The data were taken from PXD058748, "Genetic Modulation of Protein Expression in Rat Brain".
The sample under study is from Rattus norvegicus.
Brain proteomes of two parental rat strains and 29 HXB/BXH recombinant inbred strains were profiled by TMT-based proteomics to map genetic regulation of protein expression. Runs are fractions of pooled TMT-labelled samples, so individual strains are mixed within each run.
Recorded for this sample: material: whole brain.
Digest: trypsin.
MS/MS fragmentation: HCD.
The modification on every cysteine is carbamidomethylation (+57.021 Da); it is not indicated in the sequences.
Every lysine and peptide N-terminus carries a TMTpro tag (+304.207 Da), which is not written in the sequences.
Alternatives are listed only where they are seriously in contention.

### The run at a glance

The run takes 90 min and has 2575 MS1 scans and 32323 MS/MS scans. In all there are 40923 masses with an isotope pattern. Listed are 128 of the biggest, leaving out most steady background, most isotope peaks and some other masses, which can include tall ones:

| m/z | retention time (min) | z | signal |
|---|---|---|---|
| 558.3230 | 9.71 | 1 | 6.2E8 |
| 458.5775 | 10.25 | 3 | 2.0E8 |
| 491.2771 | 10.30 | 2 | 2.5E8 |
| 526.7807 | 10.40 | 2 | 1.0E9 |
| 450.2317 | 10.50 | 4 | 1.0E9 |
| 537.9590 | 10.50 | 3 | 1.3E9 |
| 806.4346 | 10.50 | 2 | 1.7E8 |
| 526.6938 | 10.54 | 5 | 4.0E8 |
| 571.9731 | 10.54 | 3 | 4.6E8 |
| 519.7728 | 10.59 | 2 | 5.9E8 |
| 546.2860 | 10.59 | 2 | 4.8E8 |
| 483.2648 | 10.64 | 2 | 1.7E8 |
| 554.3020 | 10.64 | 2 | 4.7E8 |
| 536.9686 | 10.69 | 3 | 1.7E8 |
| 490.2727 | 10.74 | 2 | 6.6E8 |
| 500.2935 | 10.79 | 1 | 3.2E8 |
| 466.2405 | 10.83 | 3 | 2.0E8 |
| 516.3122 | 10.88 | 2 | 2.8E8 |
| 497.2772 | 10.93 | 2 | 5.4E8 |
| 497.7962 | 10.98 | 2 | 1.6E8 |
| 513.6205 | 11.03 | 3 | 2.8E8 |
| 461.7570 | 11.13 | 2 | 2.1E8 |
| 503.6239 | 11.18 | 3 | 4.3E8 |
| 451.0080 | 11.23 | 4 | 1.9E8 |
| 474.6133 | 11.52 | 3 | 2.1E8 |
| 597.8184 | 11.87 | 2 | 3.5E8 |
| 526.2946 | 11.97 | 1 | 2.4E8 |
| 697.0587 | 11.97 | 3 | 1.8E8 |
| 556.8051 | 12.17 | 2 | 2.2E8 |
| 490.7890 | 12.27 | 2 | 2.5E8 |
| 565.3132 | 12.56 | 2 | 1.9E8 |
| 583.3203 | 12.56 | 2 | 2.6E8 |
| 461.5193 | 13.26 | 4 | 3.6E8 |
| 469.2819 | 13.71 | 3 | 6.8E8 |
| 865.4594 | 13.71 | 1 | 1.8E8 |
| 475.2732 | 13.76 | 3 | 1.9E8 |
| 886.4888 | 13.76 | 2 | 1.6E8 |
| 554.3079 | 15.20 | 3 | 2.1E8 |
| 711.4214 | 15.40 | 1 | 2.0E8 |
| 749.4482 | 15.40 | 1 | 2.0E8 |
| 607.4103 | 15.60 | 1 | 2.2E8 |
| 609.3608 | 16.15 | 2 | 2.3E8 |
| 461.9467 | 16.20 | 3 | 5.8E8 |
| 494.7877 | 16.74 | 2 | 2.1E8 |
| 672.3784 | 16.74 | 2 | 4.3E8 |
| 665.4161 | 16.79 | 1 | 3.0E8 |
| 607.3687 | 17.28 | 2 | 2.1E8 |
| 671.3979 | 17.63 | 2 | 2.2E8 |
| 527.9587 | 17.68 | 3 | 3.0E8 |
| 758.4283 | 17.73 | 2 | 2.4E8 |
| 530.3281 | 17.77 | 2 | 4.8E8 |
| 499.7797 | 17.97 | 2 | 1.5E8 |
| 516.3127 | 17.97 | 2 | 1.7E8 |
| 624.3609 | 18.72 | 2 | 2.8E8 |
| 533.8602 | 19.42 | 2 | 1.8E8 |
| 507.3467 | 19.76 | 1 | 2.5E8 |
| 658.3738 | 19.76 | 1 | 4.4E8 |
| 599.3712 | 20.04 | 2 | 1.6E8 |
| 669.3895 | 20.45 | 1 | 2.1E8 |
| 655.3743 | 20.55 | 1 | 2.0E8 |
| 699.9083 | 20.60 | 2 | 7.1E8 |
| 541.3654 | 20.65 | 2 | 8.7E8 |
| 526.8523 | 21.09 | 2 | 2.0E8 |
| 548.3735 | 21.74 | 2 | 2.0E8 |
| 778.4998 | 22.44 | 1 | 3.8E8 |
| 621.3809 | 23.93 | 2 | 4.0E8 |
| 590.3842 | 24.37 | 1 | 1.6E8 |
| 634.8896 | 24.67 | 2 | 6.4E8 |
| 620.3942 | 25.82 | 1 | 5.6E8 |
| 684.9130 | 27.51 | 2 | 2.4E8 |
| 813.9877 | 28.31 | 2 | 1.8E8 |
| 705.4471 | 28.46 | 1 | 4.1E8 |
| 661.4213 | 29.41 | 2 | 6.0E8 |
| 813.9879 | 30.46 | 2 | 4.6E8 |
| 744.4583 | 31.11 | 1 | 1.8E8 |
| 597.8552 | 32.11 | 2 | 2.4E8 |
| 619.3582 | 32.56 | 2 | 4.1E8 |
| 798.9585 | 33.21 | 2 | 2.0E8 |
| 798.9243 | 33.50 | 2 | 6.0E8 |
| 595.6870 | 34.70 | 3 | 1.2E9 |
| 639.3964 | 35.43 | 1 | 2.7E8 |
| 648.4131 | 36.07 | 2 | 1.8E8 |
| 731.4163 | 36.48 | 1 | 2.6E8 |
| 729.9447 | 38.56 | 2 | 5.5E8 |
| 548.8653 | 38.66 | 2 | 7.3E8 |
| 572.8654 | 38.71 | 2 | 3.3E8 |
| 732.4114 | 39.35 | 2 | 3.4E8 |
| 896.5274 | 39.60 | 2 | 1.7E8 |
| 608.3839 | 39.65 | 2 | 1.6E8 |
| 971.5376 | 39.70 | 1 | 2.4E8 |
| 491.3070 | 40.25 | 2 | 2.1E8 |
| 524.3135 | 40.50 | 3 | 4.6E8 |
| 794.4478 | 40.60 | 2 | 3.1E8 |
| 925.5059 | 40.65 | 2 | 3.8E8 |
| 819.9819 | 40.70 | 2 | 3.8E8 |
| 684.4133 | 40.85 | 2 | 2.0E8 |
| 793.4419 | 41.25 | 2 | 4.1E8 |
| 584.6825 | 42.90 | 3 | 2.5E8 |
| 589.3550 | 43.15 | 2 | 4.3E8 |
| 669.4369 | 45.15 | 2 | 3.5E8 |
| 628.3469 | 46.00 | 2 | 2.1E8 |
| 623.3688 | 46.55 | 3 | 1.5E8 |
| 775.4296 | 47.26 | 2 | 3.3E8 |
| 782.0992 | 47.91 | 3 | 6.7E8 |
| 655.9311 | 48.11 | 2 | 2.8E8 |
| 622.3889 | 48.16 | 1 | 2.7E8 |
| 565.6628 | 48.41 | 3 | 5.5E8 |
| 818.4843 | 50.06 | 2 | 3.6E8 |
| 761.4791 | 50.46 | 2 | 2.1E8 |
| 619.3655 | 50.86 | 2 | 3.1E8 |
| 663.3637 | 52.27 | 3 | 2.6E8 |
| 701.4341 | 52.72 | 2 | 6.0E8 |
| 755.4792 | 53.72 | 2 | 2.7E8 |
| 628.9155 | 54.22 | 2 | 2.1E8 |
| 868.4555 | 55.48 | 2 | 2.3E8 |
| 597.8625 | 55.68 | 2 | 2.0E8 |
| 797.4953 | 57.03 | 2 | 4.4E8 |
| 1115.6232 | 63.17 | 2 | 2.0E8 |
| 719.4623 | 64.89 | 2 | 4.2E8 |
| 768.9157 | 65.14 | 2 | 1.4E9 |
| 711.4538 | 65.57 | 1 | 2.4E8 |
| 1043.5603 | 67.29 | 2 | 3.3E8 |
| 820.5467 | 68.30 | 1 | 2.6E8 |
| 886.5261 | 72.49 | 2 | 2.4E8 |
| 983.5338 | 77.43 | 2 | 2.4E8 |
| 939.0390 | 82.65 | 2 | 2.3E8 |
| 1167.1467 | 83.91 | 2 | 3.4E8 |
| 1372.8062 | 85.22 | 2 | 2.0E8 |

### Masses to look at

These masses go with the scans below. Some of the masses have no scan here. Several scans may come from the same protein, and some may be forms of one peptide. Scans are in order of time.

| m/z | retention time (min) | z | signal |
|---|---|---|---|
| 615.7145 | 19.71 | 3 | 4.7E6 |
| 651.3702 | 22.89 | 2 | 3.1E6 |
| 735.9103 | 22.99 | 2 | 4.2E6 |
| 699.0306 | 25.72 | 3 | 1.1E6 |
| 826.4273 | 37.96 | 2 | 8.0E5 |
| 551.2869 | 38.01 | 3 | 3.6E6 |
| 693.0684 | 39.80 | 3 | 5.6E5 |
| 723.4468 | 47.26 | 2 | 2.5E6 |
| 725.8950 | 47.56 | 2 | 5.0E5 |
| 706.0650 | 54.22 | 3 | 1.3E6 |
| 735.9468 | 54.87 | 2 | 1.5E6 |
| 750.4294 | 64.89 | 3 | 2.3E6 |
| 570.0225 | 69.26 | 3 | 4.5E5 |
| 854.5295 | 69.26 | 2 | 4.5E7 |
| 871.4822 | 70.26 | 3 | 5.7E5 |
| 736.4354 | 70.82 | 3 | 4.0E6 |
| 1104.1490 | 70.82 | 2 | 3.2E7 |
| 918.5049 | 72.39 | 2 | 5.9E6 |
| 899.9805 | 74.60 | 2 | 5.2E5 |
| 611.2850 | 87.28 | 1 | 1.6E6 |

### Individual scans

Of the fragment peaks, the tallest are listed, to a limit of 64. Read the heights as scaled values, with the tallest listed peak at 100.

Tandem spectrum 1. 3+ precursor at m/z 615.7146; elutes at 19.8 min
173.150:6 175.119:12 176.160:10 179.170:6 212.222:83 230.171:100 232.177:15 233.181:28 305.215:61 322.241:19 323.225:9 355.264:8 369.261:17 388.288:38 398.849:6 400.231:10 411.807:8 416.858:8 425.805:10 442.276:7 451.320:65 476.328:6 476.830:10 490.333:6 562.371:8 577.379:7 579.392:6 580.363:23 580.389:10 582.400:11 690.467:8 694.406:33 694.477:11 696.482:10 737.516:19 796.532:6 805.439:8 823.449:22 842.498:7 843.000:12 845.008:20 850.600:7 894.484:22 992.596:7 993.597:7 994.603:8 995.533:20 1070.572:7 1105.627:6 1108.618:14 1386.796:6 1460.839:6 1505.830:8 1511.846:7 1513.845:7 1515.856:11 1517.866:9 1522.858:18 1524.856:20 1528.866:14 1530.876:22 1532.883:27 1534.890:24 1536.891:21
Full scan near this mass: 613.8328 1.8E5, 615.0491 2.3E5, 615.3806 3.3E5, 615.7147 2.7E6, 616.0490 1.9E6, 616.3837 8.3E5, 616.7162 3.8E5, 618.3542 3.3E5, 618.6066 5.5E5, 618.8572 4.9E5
Matches:
1. KLTAENEK 99%
Peak assignments: 305.215 = cleaved tag; 369.261 = b1^2+; 425.805 = b2^2+; 451.320 = y1; 476.328 = b3^2+; 580.363 = y2; 694.406 = y3; 737.516 = b1; 805.439 = y4-H2O; 823.449 = y4; 850.600 = b2; 894.484 = y5; 995.533 = y6; 1108.618 = y7

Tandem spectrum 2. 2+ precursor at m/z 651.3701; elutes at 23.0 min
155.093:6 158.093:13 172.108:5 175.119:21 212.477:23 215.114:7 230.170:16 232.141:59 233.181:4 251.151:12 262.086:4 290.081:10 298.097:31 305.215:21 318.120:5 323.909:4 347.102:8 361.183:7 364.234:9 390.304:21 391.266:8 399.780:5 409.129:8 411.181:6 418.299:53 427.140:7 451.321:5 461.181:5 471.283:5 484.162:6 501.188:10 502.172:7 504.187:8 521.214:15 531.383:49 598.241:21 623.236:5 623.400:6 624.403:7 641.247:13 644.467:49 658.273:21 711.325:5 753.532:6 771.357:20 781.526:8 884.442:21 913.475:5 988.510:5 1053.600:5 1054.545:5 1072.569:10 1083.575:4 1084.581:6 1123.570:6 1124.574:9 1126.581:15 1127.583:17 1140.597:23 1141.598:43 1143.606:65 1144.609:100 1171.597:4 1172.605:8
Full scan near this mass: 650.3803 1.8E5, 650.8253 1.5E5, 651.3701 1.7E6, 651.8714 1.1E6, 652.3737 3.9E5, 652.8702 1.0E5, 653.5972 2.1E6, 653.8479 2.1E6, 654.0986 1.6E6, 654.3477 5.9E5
Matches:
1. LLLHCEGR 99%
Peak assignments: 158.093 = y1-NH3; 175.119 = y1; 215.114 = y2-NH3; 232.141 = y2; 305.215 = cleaved tag; 347.102 = int. CEG; 361.183 = y3; 364.234 = int. LLH; 390.304 = a1; 391.266 = b4^2+; 409.129 = int. HCE-H2O; 411.181 = int. LHC; 418.299 = b1; 427.140 = int. HCE; 471.283 = b5^2+; 484.162 = int. HCEG; 504.187 = y4-NH3; 521.214 = y4; 531.383 = b2; 641.247 = y5-NH3; 644.467 = b3; 658.273 = y5; 753.532 = a4; 771.357 = y6; 781.526 = b4; 884.442 = y7

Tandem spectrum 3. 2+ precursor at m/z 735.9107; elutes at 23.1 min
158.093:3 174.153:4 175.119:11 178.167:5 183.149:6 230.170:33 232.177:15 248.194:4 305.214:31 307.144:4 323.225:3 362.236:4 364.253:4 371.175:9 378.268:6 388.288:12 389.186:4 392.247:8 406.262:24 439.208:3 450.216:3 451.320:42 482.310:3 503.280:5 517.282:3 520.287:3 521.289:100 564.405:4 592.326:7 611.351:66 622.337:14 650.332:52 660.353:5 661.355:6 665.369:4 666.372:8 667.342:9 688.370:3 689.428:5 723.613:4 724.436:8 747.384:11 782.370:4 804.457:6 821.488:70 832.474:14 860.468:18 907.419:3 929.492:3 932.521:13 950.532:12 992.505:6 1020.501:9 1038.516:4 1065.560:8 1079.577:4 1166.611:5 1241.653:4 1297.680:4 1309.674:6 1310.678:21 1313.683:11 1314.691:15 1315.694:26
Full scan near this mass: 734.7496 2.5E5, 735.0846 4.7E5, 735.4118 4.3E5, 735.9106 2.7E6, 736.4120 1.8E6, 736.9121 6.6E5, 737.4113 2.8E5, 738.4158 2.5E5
Matches:
1. TDEPICK 99%
Peak assignments: 305.214 = cleaved tag; 371.175 = int. PIC; 378.268 = a1; 406.262 = b1; 451.320 = y1; 503.280 = b2-H2O; 521.289 = b2; 611.351 = y2; 622.337 = a3; 650.332 = b3; 724.436 = y3; 747.384 = b4; 804.457 = y4-NH3; 821.488 = y4; 832.474 = a5; 860.468 = b5; 932.521 = y5-H2O; 950.532 = y5; 992.505 = a6; 1020.501 = b6; 1065.560 = y6

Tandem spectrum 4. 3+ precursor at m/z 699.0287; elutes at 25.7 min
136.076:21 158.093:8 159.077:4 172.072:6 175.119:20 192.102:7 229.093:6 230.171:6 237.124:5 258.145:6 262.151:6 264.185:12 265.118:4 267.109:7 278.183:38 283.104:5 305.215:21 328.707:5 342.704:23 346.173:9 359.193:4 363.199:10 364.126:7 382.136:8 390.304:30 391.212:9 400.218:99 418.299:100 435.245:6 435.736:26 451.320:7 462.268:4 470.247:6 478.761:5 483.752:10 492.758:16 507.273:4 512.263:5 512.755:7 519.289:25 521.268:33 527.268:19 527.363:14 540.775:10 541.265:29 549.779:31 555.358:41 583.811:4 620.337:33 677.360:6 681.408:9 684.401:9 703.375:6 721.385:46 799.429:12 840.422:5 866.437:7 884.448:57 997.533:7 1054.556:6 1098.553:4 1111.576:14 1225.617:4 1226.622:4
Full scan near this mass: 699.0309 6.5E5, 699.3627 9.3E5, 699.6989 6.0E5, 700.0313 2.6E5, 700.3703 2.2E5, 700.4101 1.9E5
Matches:
1. IHEDANGGIYTTGVTSR 99%
Peak assignments: 136.076 = Y immonium; 158.093 = y1-NH3; 159.077 = int. TG; 172.072 = int. NG; 175.119 = y1; 229.093 = int. NGG; 237.124 = int. YT-CO; 258.145 = int. TGV; 262.151 = y2; 265.118 = int. YT; 267.109 = int. HE; 278.183 = b2^2+; 305.215 = cleaved tag; 342.704 = b3^2+; 346.173 = y3-NH3; 359.193 = int. TTGV; 363.199 = y3; 364.126 = int. HED-H2O; 382.136 = int. HED; 390.304 = a1; 391.212 = b4-H2O^2+; 400.218 = b4^2+; 418.299 = b1; 435.736 = b5^2+; 462.268 = y4; 483.752 = b6-H2O^2+; 492.758 = b6^2+; 512.263 = b7-H2O^2+; 512.755 = b7-NH3^2+; 519.289 = y5; 521.268 = b7^2+; 527.363 = a2; 540.775 = b8-H2O^2+; 541.265 = b8-NH3^2+; 549.779 = b8^2+; 555.358 = b2; 620.337 = y6; 684.401 = b3; 703.375 = y7-H2O; 721.385 = y7; 799.429 = b4; 866.437 = y8-H2O; 884.448 = y8; 997.533 = y9; 1054.556 = y10; 1098.553 = b8; 1111.576 = y11; 1225.617 = y12; 1226.622 = y12 isotope

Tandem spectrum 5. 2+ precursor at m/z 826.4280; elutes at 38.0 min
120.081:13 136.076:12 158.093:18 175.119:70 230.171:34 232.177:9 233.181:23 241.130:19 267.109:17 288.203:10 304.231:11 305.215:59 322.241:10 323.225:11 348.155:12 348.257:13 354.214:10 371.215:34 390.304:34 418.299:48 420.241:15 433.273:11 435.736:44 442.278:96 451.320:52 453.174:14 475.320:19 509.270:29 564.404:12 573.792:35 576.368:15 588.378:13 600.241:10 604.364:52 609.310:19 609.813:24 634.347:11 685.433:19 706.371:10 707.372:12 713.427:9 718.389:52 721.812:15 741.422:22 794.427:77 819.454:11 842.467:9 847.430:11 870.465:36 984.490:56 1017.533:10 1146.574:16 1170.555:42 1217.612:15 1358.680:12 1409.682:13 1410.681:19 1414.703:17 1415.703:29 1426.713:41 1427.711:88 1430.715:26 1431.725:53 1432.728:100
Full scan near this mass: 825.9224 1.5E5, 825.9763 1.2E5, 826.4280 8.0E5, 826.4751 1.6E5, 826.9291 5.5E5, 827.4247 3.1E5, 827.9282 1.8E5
Matches:
1. LGEHEFEALM[+15.9949]R 99%
Peak assignments: 120.081 = F immonium; 158.093 = y1-NH3; 175.119 = y1; 305.215 = cleaved tag; 348.155 = int. FEA; 390.304 = a1; 418.299 = b1; 435.736 = b5^2+; 442.278 = y4-CH4SO; 453.174 = int. GEHE; 475.320 = b2; 509.270 = b6^2+; 573.792 = b7^2+; 576.368 = a3; 604.364 = b3; 609.310 = b8^2+; 609.813 = b8^2+ isotope; 713.427 = a4; 718.389 = y6-CH4SO; 741.422 = b4; 794.427 = precursor-CH4SO^2+; 842.467 = a5; 847.430 = y7-CH4SO; 870.465 = b5; 984.490 = y8-CH4SO; 1017.533 = b6; 1146.574 = b7; 1170.555 = y10-CH4SO; 1217.612 = b8

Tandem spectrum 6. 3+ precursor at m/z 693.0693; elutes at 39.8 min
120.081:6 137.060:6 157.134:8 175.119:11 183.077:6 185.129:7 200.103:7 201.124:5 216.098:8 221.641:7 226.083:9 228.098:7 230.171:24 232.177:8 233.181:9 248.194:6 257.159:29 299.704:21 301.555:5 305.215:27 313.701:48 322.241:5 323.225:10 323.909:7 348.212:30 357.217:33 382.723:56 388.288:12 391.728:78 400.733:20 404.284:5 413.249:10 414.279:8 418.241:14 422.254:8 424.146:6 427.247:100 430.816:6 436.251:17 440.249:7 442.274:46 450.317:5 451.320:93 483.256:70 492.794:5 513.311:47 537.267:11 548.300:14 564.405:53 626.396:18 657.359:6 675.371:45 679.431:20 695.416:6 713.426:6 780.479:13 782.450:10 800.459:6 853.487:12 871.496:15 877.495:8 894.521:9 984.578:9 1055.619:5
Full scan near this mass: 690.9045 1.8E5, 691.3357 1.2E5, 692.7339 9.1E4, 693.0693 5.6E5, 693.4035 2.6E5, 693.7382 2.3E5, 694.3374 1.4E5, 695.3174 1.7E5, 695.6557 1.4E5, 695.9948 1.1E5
Matches:
1. HALSSALAQNTDLK 99%
Peak assignments: 157.134 = int. AL-CO; 185.129 = int. AL; 200.103 = int. AQ; 201.124 = int. LS; 216.098 = int. NT; 221.641 = b1^2+; 257.159 = b2^2+; 305.215 = cleaved tag; 313.701 = b3^2+; 348.212 = b4-H2O^2+; 357.217 = b4^2+; 391.728 = b5-H2O^2+; 400.733 = b5^2+; 414.279 = a1; 427.247 = b6-H2O^2+; 436.251 = b6^2+; 442.274 = b1; 451.320 = y1; 492.794 = b7^2+; 513.311 = b2; 564.405 = y2; 626.396 = b3; 679.431 = y3; 695.416 = b4-H2O; 713.426 = b4; 780.479 = y4; 782.450 = b5-H2O; 800.459 = b5; 853.487 = b6-H2O; 871.496 = b6; 877.495 = y5-NH3; 894.521 = y5; 984.578 = b7; 1055.619 = b8

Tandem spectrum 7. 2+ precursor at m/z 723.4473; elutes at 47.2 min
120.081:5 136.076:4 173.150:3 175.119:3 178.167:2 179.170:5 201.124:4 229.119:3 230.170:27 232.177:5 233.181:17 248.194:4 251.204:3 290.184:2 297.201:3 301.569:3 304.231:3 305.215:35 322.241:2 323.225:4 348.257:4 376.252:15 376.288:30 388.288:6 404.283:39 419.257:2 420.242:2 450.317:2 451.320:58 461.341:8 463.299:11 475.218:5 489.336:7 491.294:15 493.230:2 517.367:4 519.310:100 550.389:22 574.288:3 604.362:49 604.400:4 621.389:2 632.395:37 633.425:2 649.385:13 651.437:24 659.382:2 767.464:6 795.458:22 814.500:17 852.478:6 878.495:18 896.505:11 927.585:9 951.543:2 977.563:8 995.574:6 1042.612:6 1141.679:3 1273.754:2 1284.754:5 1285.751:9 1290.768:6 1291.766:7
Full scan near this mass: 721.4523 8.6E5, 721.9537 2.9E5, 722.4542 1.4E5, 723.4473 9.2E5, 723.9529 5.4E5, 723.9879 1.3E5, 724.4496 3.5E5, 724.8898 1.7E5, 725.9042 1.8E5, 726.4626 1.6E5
Matches:
1. VDIYTVK 99%
Peak assignments: 136.076 = Y immonium; 201.124 = int. TV; 229.119 = int. DI; 305.215 = cleaved tag; 376.288 = a1; 404.283 = b1; 451.320 = y1; 493.230 = int. DIYT; 519.310 = b2; 550.389 = y2; 604.400 = a3; 632.395 = b3; 633.425 = y3-H2O; 651.437 = y3; 767.464 = a4; 795.458 = b4; 814.500 = y4; 878.495 = b5-H2O; 896.505 = b5; 927.585 = y5; 977.563 = b6-H2O; 995.574 = b6; 1042.612 = y6

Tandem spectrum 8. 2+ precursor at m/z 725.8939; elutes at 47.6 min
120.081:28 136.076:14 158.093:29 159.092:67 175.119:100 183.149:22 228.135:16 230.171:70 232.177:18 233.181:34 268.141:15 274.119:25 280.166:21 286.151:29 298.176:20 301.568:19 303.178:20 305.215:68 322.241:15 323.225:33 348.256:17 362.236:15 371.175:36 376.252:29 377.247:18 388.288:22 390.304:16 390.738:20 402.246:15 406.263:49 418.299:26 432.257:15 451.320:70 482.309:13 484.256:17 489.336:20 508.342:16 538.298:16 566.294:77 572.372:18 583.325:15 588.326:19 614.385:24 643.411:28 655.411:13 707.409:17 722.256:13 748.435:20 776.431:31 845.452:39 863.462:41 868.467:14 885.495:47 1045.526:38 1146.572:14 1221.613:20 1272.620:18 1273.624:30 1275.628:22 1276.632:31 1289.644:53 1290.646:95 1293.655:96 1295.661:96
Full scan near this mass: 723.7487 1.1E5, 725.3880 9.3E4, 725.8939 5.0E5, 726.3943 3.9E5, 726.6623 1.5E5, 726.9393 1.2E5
Matches:
1. TCPLSWVQR 99%
Peak assignments: 158.093 = y1-NH3; 159.092 = W immonium; 175.119 = y1; 280.166 = int. PLS-H2O; 286.151 = y2-NH3; 298.176 = int. PLS; 303.178 = y2; 305.215 = cleaved tag; 371.175 = int. CPL; 402.246 = y3; 406.263 = b1; 484.256 = int. PLSW; 538.298 = a2; 566.294 = b2; 583.325 = int. PLSWV; 588.326 = y4; 748.435 = a4; 776.431 = b4; 845.452 = b5-H2O; 863.462 = b5; 868.467 = y7-NH3; 885.495 = y7; 1045.526 = y8

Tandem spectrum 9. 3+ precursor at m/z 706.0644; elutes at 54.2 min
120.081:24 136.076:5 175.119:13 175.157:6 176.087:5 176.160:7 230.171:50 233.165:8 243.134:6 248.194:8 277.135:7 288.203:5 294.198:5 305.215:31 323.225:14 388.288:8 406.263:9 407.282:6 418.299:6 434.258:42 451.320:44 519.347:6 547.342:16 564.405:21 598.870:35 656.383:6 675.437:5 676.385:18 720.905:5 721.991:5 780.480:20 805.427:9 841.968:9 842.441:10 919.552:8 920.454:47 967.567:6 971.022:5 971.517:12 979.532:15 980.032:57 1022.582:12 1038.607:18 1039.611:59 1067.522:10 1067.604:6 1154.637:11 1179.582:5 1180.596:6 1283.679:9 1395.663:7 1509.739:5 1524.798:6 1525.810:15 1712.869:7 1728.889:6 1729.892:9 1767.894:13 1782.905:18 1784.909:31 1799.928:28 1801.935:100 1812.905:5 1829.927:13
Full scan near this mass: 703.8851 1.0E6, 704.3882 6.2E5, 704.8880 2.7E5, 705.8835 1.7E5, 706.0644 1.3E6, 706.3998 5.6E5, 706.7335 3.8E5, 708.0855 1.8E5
Matches:
1. ELEEDFIRSELK 99%
Peak assignments: 120.081 = F immonium; 305.215 = cleaved tag; 406.263 = a1; 434.258 = b1; 451.320 = y1; 519.347 = a2; 547.342 = b2; 564.405 = y2; 598.870 = y7^2+; 656.383 = y8^2+; 675.437 = y3-H2O; 676.385 = b3; 720.905 = y9^2+; 780.480 = y4; 805.427 = b4; 841.968 = y11^2+; 919.552 = y5-NH3; 920.454 = b5; 1067.522 = b6

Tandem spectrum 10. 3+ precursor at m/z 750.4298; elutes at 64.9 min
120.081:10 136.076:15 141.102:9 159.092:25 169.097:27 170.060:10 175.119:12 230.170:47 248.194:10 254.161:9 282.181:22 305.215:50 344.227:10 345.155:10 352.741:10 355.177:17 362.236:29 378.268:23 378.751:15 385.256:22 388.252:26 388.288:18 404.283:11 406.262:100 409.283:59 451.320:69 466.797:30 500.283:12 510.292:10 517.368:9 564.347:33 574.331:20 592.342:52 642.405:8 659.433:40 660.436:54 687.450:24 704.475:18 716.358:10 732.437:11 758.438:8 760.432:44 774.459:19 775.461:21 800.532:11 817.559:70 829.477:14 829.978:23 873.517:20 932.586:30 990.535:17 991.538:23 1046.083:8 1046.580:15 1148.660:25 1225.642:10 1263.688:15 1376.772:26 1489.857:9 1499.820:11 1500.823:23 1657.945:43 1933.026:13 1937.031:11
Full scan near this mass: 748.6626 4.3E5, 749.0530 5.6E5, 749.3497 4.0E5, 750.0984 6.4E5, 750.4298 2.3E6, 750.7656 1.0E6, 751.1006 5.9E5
Matches:
1. TWPAIIDTDDLPRK 99%
Peak assignments: 141.102 = int. PA-CO; 159.092 = W immonium; 169.097 = int. PA; 254.161 = int. PR; 282.181 = int. PAI; 305.215 = cleaved tag; 344.227 = y3-NH3^2+; 352.741 = y3^2+; 355.177 = int. WPA; 378.268 = a1; 406.262 = b1; 409.283 = y4^2+; 451.320 = y1; 466.797 = y5^2+; 510.292 = int. PAIID; 564.347 = a2; 574.331 = b2-H2O; 592.342 = b2; 687.450 = y3-NH3; 704.475 = y3; 732.437 = a4; 760.432 = b4; 800.532 = y4-NH3; 817.559 = y4; 829.477 = y12^2+; 829.978 = y12^2+ isotope; 873.517 = b5; 932.586 = y5; 1148.660 = y7; 1263.688 = y8; 1376.772 = y9; 1489.857 = y10; 1657.945 = y12

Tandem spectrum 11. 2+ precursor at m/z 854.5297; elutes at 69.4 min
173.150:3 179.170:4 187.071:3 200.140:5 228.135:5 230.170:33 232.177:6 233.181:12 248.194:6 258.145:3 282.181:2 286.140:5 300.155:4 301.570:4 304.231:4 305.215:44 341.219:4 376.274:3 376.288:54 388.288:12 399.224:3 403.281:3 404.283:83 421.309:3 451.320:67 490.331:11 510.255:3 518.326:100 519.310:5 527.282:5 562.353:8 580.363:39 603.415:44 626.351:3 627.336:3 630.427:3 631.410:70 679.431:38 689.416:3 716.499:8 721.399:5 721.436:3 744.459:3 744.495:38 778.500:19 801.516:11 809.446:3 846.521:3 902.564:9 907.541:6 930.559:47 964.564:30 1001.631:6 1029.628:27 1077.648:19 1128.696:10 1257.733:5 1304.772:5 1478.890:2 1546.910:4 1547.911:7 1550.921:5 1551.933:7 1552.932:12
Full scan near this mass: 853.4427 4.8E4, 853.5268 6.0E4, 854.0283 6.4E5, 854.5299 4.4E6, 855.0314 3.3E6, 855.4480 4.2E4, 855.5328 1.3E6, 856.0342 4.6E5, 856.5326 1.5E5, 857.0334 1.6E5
Matches:
1. VNILGEVVEK 99%
Peak assignments: 187.071 = int. GE; 200.140 = int. NI-CO; 228.135 = int. NI; 286.140 = int. GEV; 300.155 = int. LGE; 305.215 = cleaved tag; 341.219 = int. NIL; 376.288 = a1; 399.224 = int. LGEV; 404.283 = b1; 451.320 = y1; 490.331 = a2; 518.326 = b2; 562.353 = y2-H2O; 580.363 = y2; 603.415 = a3; 631.410 = b3; 679.431 = y3; 716.499 = a4; 744.495 = b4; 778.500 = y4; 801.516 = b5; 902.564 = a6; 907.541 = y5; 930.559 = b6; 964.564 = y6; 1001.631 = a7; 1029.628 = b7; 1077.648 = y7; 1128.696 = b8; 1257.733 = b9; 1304.772 = y9

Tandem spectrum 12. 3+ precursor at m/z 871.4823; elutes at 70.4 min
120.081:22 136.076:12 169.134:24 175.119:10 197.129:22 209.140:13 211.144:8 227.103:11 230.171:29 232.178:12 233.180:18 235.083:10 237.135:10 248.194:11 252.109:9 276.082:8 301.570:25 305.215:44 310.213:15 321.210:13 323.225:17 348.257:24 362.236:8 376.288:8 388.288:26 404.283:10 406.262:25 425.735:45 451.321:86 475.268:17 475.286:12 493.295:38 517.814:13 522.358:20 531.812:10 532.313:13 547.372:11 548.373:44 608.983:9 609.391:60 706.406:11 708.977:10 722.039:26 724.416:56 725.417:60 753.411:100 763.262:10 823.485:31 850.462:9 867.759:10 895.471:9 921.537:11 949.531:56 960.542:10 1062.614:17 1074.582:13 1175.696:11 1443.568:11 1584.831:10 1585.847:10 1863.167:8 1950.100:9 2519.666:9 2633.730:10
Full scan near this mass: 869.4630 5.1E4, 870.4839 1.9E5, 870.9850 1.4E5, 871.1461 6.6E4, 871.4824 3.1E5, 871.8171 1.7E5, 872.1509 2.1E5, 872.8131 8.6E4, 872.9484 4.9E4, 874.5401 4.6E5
Matches:
1. TSPYPVILSFENHVDSAK 99%
Peak assignments: 120.081 = F immonium; 136.076 = Y immonium; 169.134 = int. PV-CO; 197.129 = int. PV; 209.140 = int. HV-CO; 237.135 = int. HV; 252.109 = int. NH; 305.215 = cleaved tag; 310.213 = int. PVI; 406.262 = b1; 451.321 = y1; 475.286 = b2-H2O; 493.295 = b2; 522.358 = y2; 609.391 = y3; 706.406 = y4-H2O; 724.416 = y4; 725.417 = a4; 753.411 = b4; 823.485 = y5; 850.462 = b5; 895.471 = b13^2+; 921.537 = a6; 949.531 = b6; 960.542 = y6; 1062.614 = b7; 1074.582 = y7; 1175.696 = b8

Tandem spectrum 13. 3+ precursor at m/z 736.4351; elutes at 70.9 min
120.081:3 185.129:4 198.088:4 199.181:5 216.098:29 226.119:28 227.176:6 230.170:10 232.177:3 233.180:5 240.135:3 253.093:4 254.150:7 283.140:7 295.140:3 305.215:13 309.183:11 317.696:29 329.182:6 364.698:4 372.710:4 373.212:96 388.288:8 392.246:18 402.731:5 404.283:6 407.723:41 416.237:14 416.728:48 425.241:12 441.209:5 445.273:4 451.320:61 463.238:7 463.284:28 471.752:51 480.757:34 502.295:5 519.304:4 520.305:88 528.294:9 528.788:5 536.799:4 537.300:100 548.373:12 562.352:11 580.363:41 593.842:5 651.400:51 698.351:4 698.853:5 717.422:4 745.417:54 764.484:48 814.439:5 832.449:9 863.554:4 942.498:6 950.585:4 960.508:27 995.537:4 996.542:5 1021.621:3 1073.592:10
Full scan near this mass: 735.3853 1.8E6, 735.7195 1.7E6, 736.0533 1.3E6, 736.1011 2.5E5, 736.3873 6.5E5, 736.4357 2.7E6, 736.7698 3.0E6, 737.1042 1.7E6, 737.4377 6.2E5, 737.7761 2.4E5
Matches:
1. SAGPQSQLLASVIAEK 99%
Peak assignments: 185.129 = int. LA; 198.088 = int. QS-H2O; 199.181 = int. LL-CO; 216.098 = int. QS; 226.119 = int. PQ; 227.176 = int. LL; 283.140 = int. GPQ; 305.215 = cleaved tag; 329.182 = int. SQL; 392.246 = b1; 441.209 = int. PQSQ; 445.273 = b2-H2O; 451.320 = y1; 463.284 = b2; 502.295 = b3-H2O; 520.305 = b3; 562.352 = y2-H2O; 580.363 = y2; 651.400 = y3; 717.422 = a5; 745.417 = b5; 764.484 = y4; 814.439 = b6-H2O; 832.449 = b6; 863.554 = y5; 942.498 = b7-H2O; 950.585 = y6; 960.508 = b7; 1021.621 = y7; 1073.592 = b8

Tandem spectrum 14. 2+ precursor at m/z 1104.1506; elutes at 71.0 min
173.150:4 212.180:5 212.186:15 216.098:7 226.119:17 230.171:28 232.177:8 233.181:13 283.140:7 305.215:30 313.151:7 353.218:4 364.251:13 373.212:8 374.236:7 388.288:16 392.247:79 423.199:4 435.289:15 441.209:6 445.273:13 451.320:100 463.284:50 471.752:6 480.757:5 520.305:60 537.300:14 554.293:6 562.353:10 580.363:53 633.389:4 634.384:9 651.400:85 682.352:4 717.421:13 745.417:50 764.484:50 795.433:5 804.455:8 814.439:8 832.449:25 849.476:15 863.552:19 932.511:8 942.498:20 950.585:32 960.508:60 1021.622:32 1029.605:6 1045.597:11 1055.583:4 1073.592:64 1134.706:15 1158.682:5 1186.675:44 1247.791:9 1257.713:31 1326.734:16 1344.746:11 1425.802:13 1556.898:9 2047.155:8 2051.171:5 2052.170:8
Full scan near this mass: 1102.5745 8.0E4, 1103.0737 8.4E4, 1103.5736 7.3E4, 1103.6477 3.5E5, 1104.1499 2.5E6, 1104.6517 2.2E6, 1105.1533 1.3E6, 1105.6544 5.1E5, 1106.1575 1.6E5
The same neutral mass as scan 13, in a different charge state and at about the same time. Recurring here: that scan's b8, y1, y2, y3, y4, y5, y6 and y7.
Matches:
1. SAGPQSQLLASVIAEK 99%
Peak assignments: 216.098 = int. QS; 226.119 = int. PQ; 283.140 = int. GPQ; 305.215 = cleaved tag; 313.151 = int. PQS; 364.251 = a1; 392.247 = b1; 435.289 = a2; 441.209 = int. PQSQ; 445.273 = b2-H2O; 451.320 = y1; 463.284 = b2; 520.305 = b3; 554.293 = int. PQSQL; 562.353 = y2-H2O; 580.363 = y2; 633.389 = y3-H2O; 651.400 = y3; 717.421 = a5; 745.417 = b5; 764.484 = y4; 804.455 = a6; 814.439 = b6-H2O; 832.449 = b6; 863.552 = y5; 932.511 = a7; 942.498 = b7-H2O; 950.585 = y6; 960.508 = b7; 1021.622 = y7; 1045.597 = a8; 1055.583 = b8-H2O; 1073.592 = b8; 1134.706 = y8; 1158.682 = a9; 1186.675 = b9; 1247.791 = y9; 1257.713 = b10; 1326.734 = b11-H2O; 1344.746 = b11; 1425.802 = b12-H2O; 1556.898 = b13

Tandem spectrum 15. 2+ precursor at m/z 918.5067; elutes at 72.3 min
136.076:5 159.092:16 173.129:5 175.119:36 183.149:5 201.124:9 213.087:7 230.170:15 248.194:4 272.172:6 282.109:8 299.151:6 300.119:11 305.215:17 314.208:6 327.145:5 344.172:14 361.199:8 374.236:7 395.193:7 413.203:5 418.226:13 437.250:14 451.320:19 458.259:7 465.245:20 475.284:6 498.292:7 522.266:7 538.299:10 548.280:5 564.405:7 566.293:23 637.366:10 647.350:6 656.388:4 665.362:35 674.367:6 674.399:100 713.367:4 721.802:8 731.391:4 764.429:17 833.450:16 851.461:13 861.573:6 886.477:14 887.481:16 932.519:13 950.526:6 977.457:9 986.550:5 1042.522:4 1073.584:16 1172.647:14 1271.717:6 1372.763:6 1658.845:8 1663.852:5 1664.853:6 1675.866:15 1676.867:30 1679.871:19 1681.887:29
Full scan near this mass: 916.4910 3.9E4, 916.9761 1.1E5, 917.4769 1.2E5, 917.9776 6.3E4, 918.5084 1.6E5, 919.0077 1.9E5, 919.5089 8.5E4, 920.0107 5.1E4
Matches:
1. CTVVSVPDSLLWR 99%
Peak assignments: 159.092 = W immonium; 173.129 = int. TV-CO; 175.119 = y1; 201.124 = int. TV; 213.087 = int. PD; 282.109 = int. PDS-H2O; 300.119 = int. PDS; 305.215 = cleaved tag; 314.208 = int. SLL; 344.172 = y2-NH3; 361.199 = y2; 413.203 = int. PDSL; 437.250 = a1; 465.245 = b1; 538.299 = a2; 548.280 = b2-H2O; 566.293 = b2; 637.366 = a3; 647.350 = b3-H2O; 656.388 = y5-H2O; 665.362 = b3; 674.399 = y5; 764.429 = b4; 833.450 = b5-H2O; 851.461 = b5; 886.477 = y7; 932.519 = b6-H2O; 950.526 = b6

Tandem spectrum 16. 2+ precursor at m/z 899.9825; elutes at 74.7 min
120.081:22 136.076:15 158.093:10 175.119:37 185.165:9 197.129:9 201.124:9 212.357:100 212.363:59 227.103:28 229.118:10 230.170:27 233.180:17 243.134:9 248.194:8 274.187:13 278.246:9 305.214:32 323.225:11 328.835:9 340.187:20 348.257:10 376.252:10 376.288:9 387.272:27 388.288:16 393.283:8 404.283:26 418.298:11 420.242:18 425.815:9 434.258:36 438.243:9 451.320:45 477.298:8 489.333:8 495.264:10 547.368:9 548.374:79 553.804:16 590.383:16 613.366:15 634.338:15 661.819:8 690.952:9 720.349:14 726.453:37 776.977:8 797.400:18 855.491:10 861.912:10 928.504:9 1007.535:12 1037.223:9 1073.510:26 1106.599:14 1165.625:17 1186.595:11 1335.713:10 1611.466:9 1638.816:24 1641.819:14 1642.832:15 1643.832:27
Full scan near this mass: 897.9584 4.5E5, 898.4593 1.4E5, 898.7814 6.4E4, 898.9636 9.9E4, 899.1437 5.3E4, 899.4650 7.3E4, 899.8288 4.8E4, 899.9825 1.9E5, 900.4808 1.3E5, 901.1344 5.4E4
Matches:
1. EAEYFELPELVR 99%
Peak assignments: 120.081 = F immonium; 136.076 = Y immonium; 158.093 = y1-NH3; 175.119 = y1; 274.187 = y2; 305.214 = cleaved tag; 340.187 = int. ELP; 387.272 = y3; 434.258 = b1; 477.298 = a2; 613.366 = y5; 634.338 = b3; 726.453 = y6; 797.400 = b4; 855.491 = y7; 1073.510 = b6; 1165.625 = y9; 1186.595 = b7

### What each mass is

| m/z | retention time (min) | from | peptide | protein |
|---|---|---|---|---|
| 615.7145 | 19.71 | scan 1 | KLTAENEK | Cdc42bpb |
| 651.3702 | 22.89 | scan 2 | LLLHCEGR | Cadm3 |
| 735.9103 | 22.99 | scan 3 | TDEPICK | Pnpla8 |
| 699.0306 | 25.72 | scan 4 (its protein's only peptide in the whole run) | IHEDANGGIYTTGVTSR | Kif21b (rests on one peptide) |
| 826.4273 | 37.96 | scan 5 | LGEHEFEALM[+15.9949]R | Add2 |
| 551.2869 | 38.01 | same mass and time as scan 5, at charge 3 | LGEHEFEALM[+15.9949]R | Add2 |
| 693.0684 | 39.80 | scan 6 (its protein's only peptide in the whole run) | HALSSALAQNTDLK | Osbpl3 (rests on one peptide) |
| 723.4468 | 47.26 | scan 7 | VDIYTVK | Prmt1 |
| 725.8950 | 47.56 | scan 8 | TCPLSWVQR | Dip2b |
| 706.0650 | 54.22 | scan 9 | ELEEDFIRSELK | Cotl1 |
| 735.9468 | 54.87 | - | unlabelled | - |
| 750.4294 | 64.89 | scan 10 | TWPAIIDTDDLPRK | Dip2b |
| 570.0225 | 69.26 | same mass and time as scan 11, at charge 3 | VNILGEVVEK | Add2 |
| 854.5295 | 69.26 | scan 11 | VNILGEVVEK | Add2 |
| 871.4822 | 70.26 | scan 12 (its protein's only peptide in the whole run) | TSPYPVILSFENHVDSAK | Plcb3 (rests on one peptide) |
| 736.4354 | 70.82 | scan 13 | SAGPQSQLLASVIAEK | Add2 |
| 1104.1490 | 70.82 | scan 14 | SAGPQSQLLASVIAEK | Add2 |
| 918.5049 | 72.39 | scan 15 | CTVVSVPDSLLWR | Kctd12 |
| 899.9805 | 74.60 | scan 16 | EAEYFELPELVR | Kctd12 |
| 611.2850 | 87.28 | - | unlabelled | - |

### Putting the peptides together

- Scans 5, 11, 13 and 14: 3 peptides of Beta-adducin (Add2, Q05764). These scans cover residues 188-197, 360-370 and 512-527 of its 725 residues.
- Scans 8 and 10: 2 peptides of Disco-interacting protein 2 homolog B (Dip2b, A0ABK0M0J6). These scans cover residues 588-596 and 1168-1181 of its 1618 residues.
- Scans 15 and 16: 2 peptides of Potassium channel tetramerization domain containing 12 (Kctd12, A0A8I5Y7I2). These scans cover residues 50-62 and 116-127 of its 327 residues.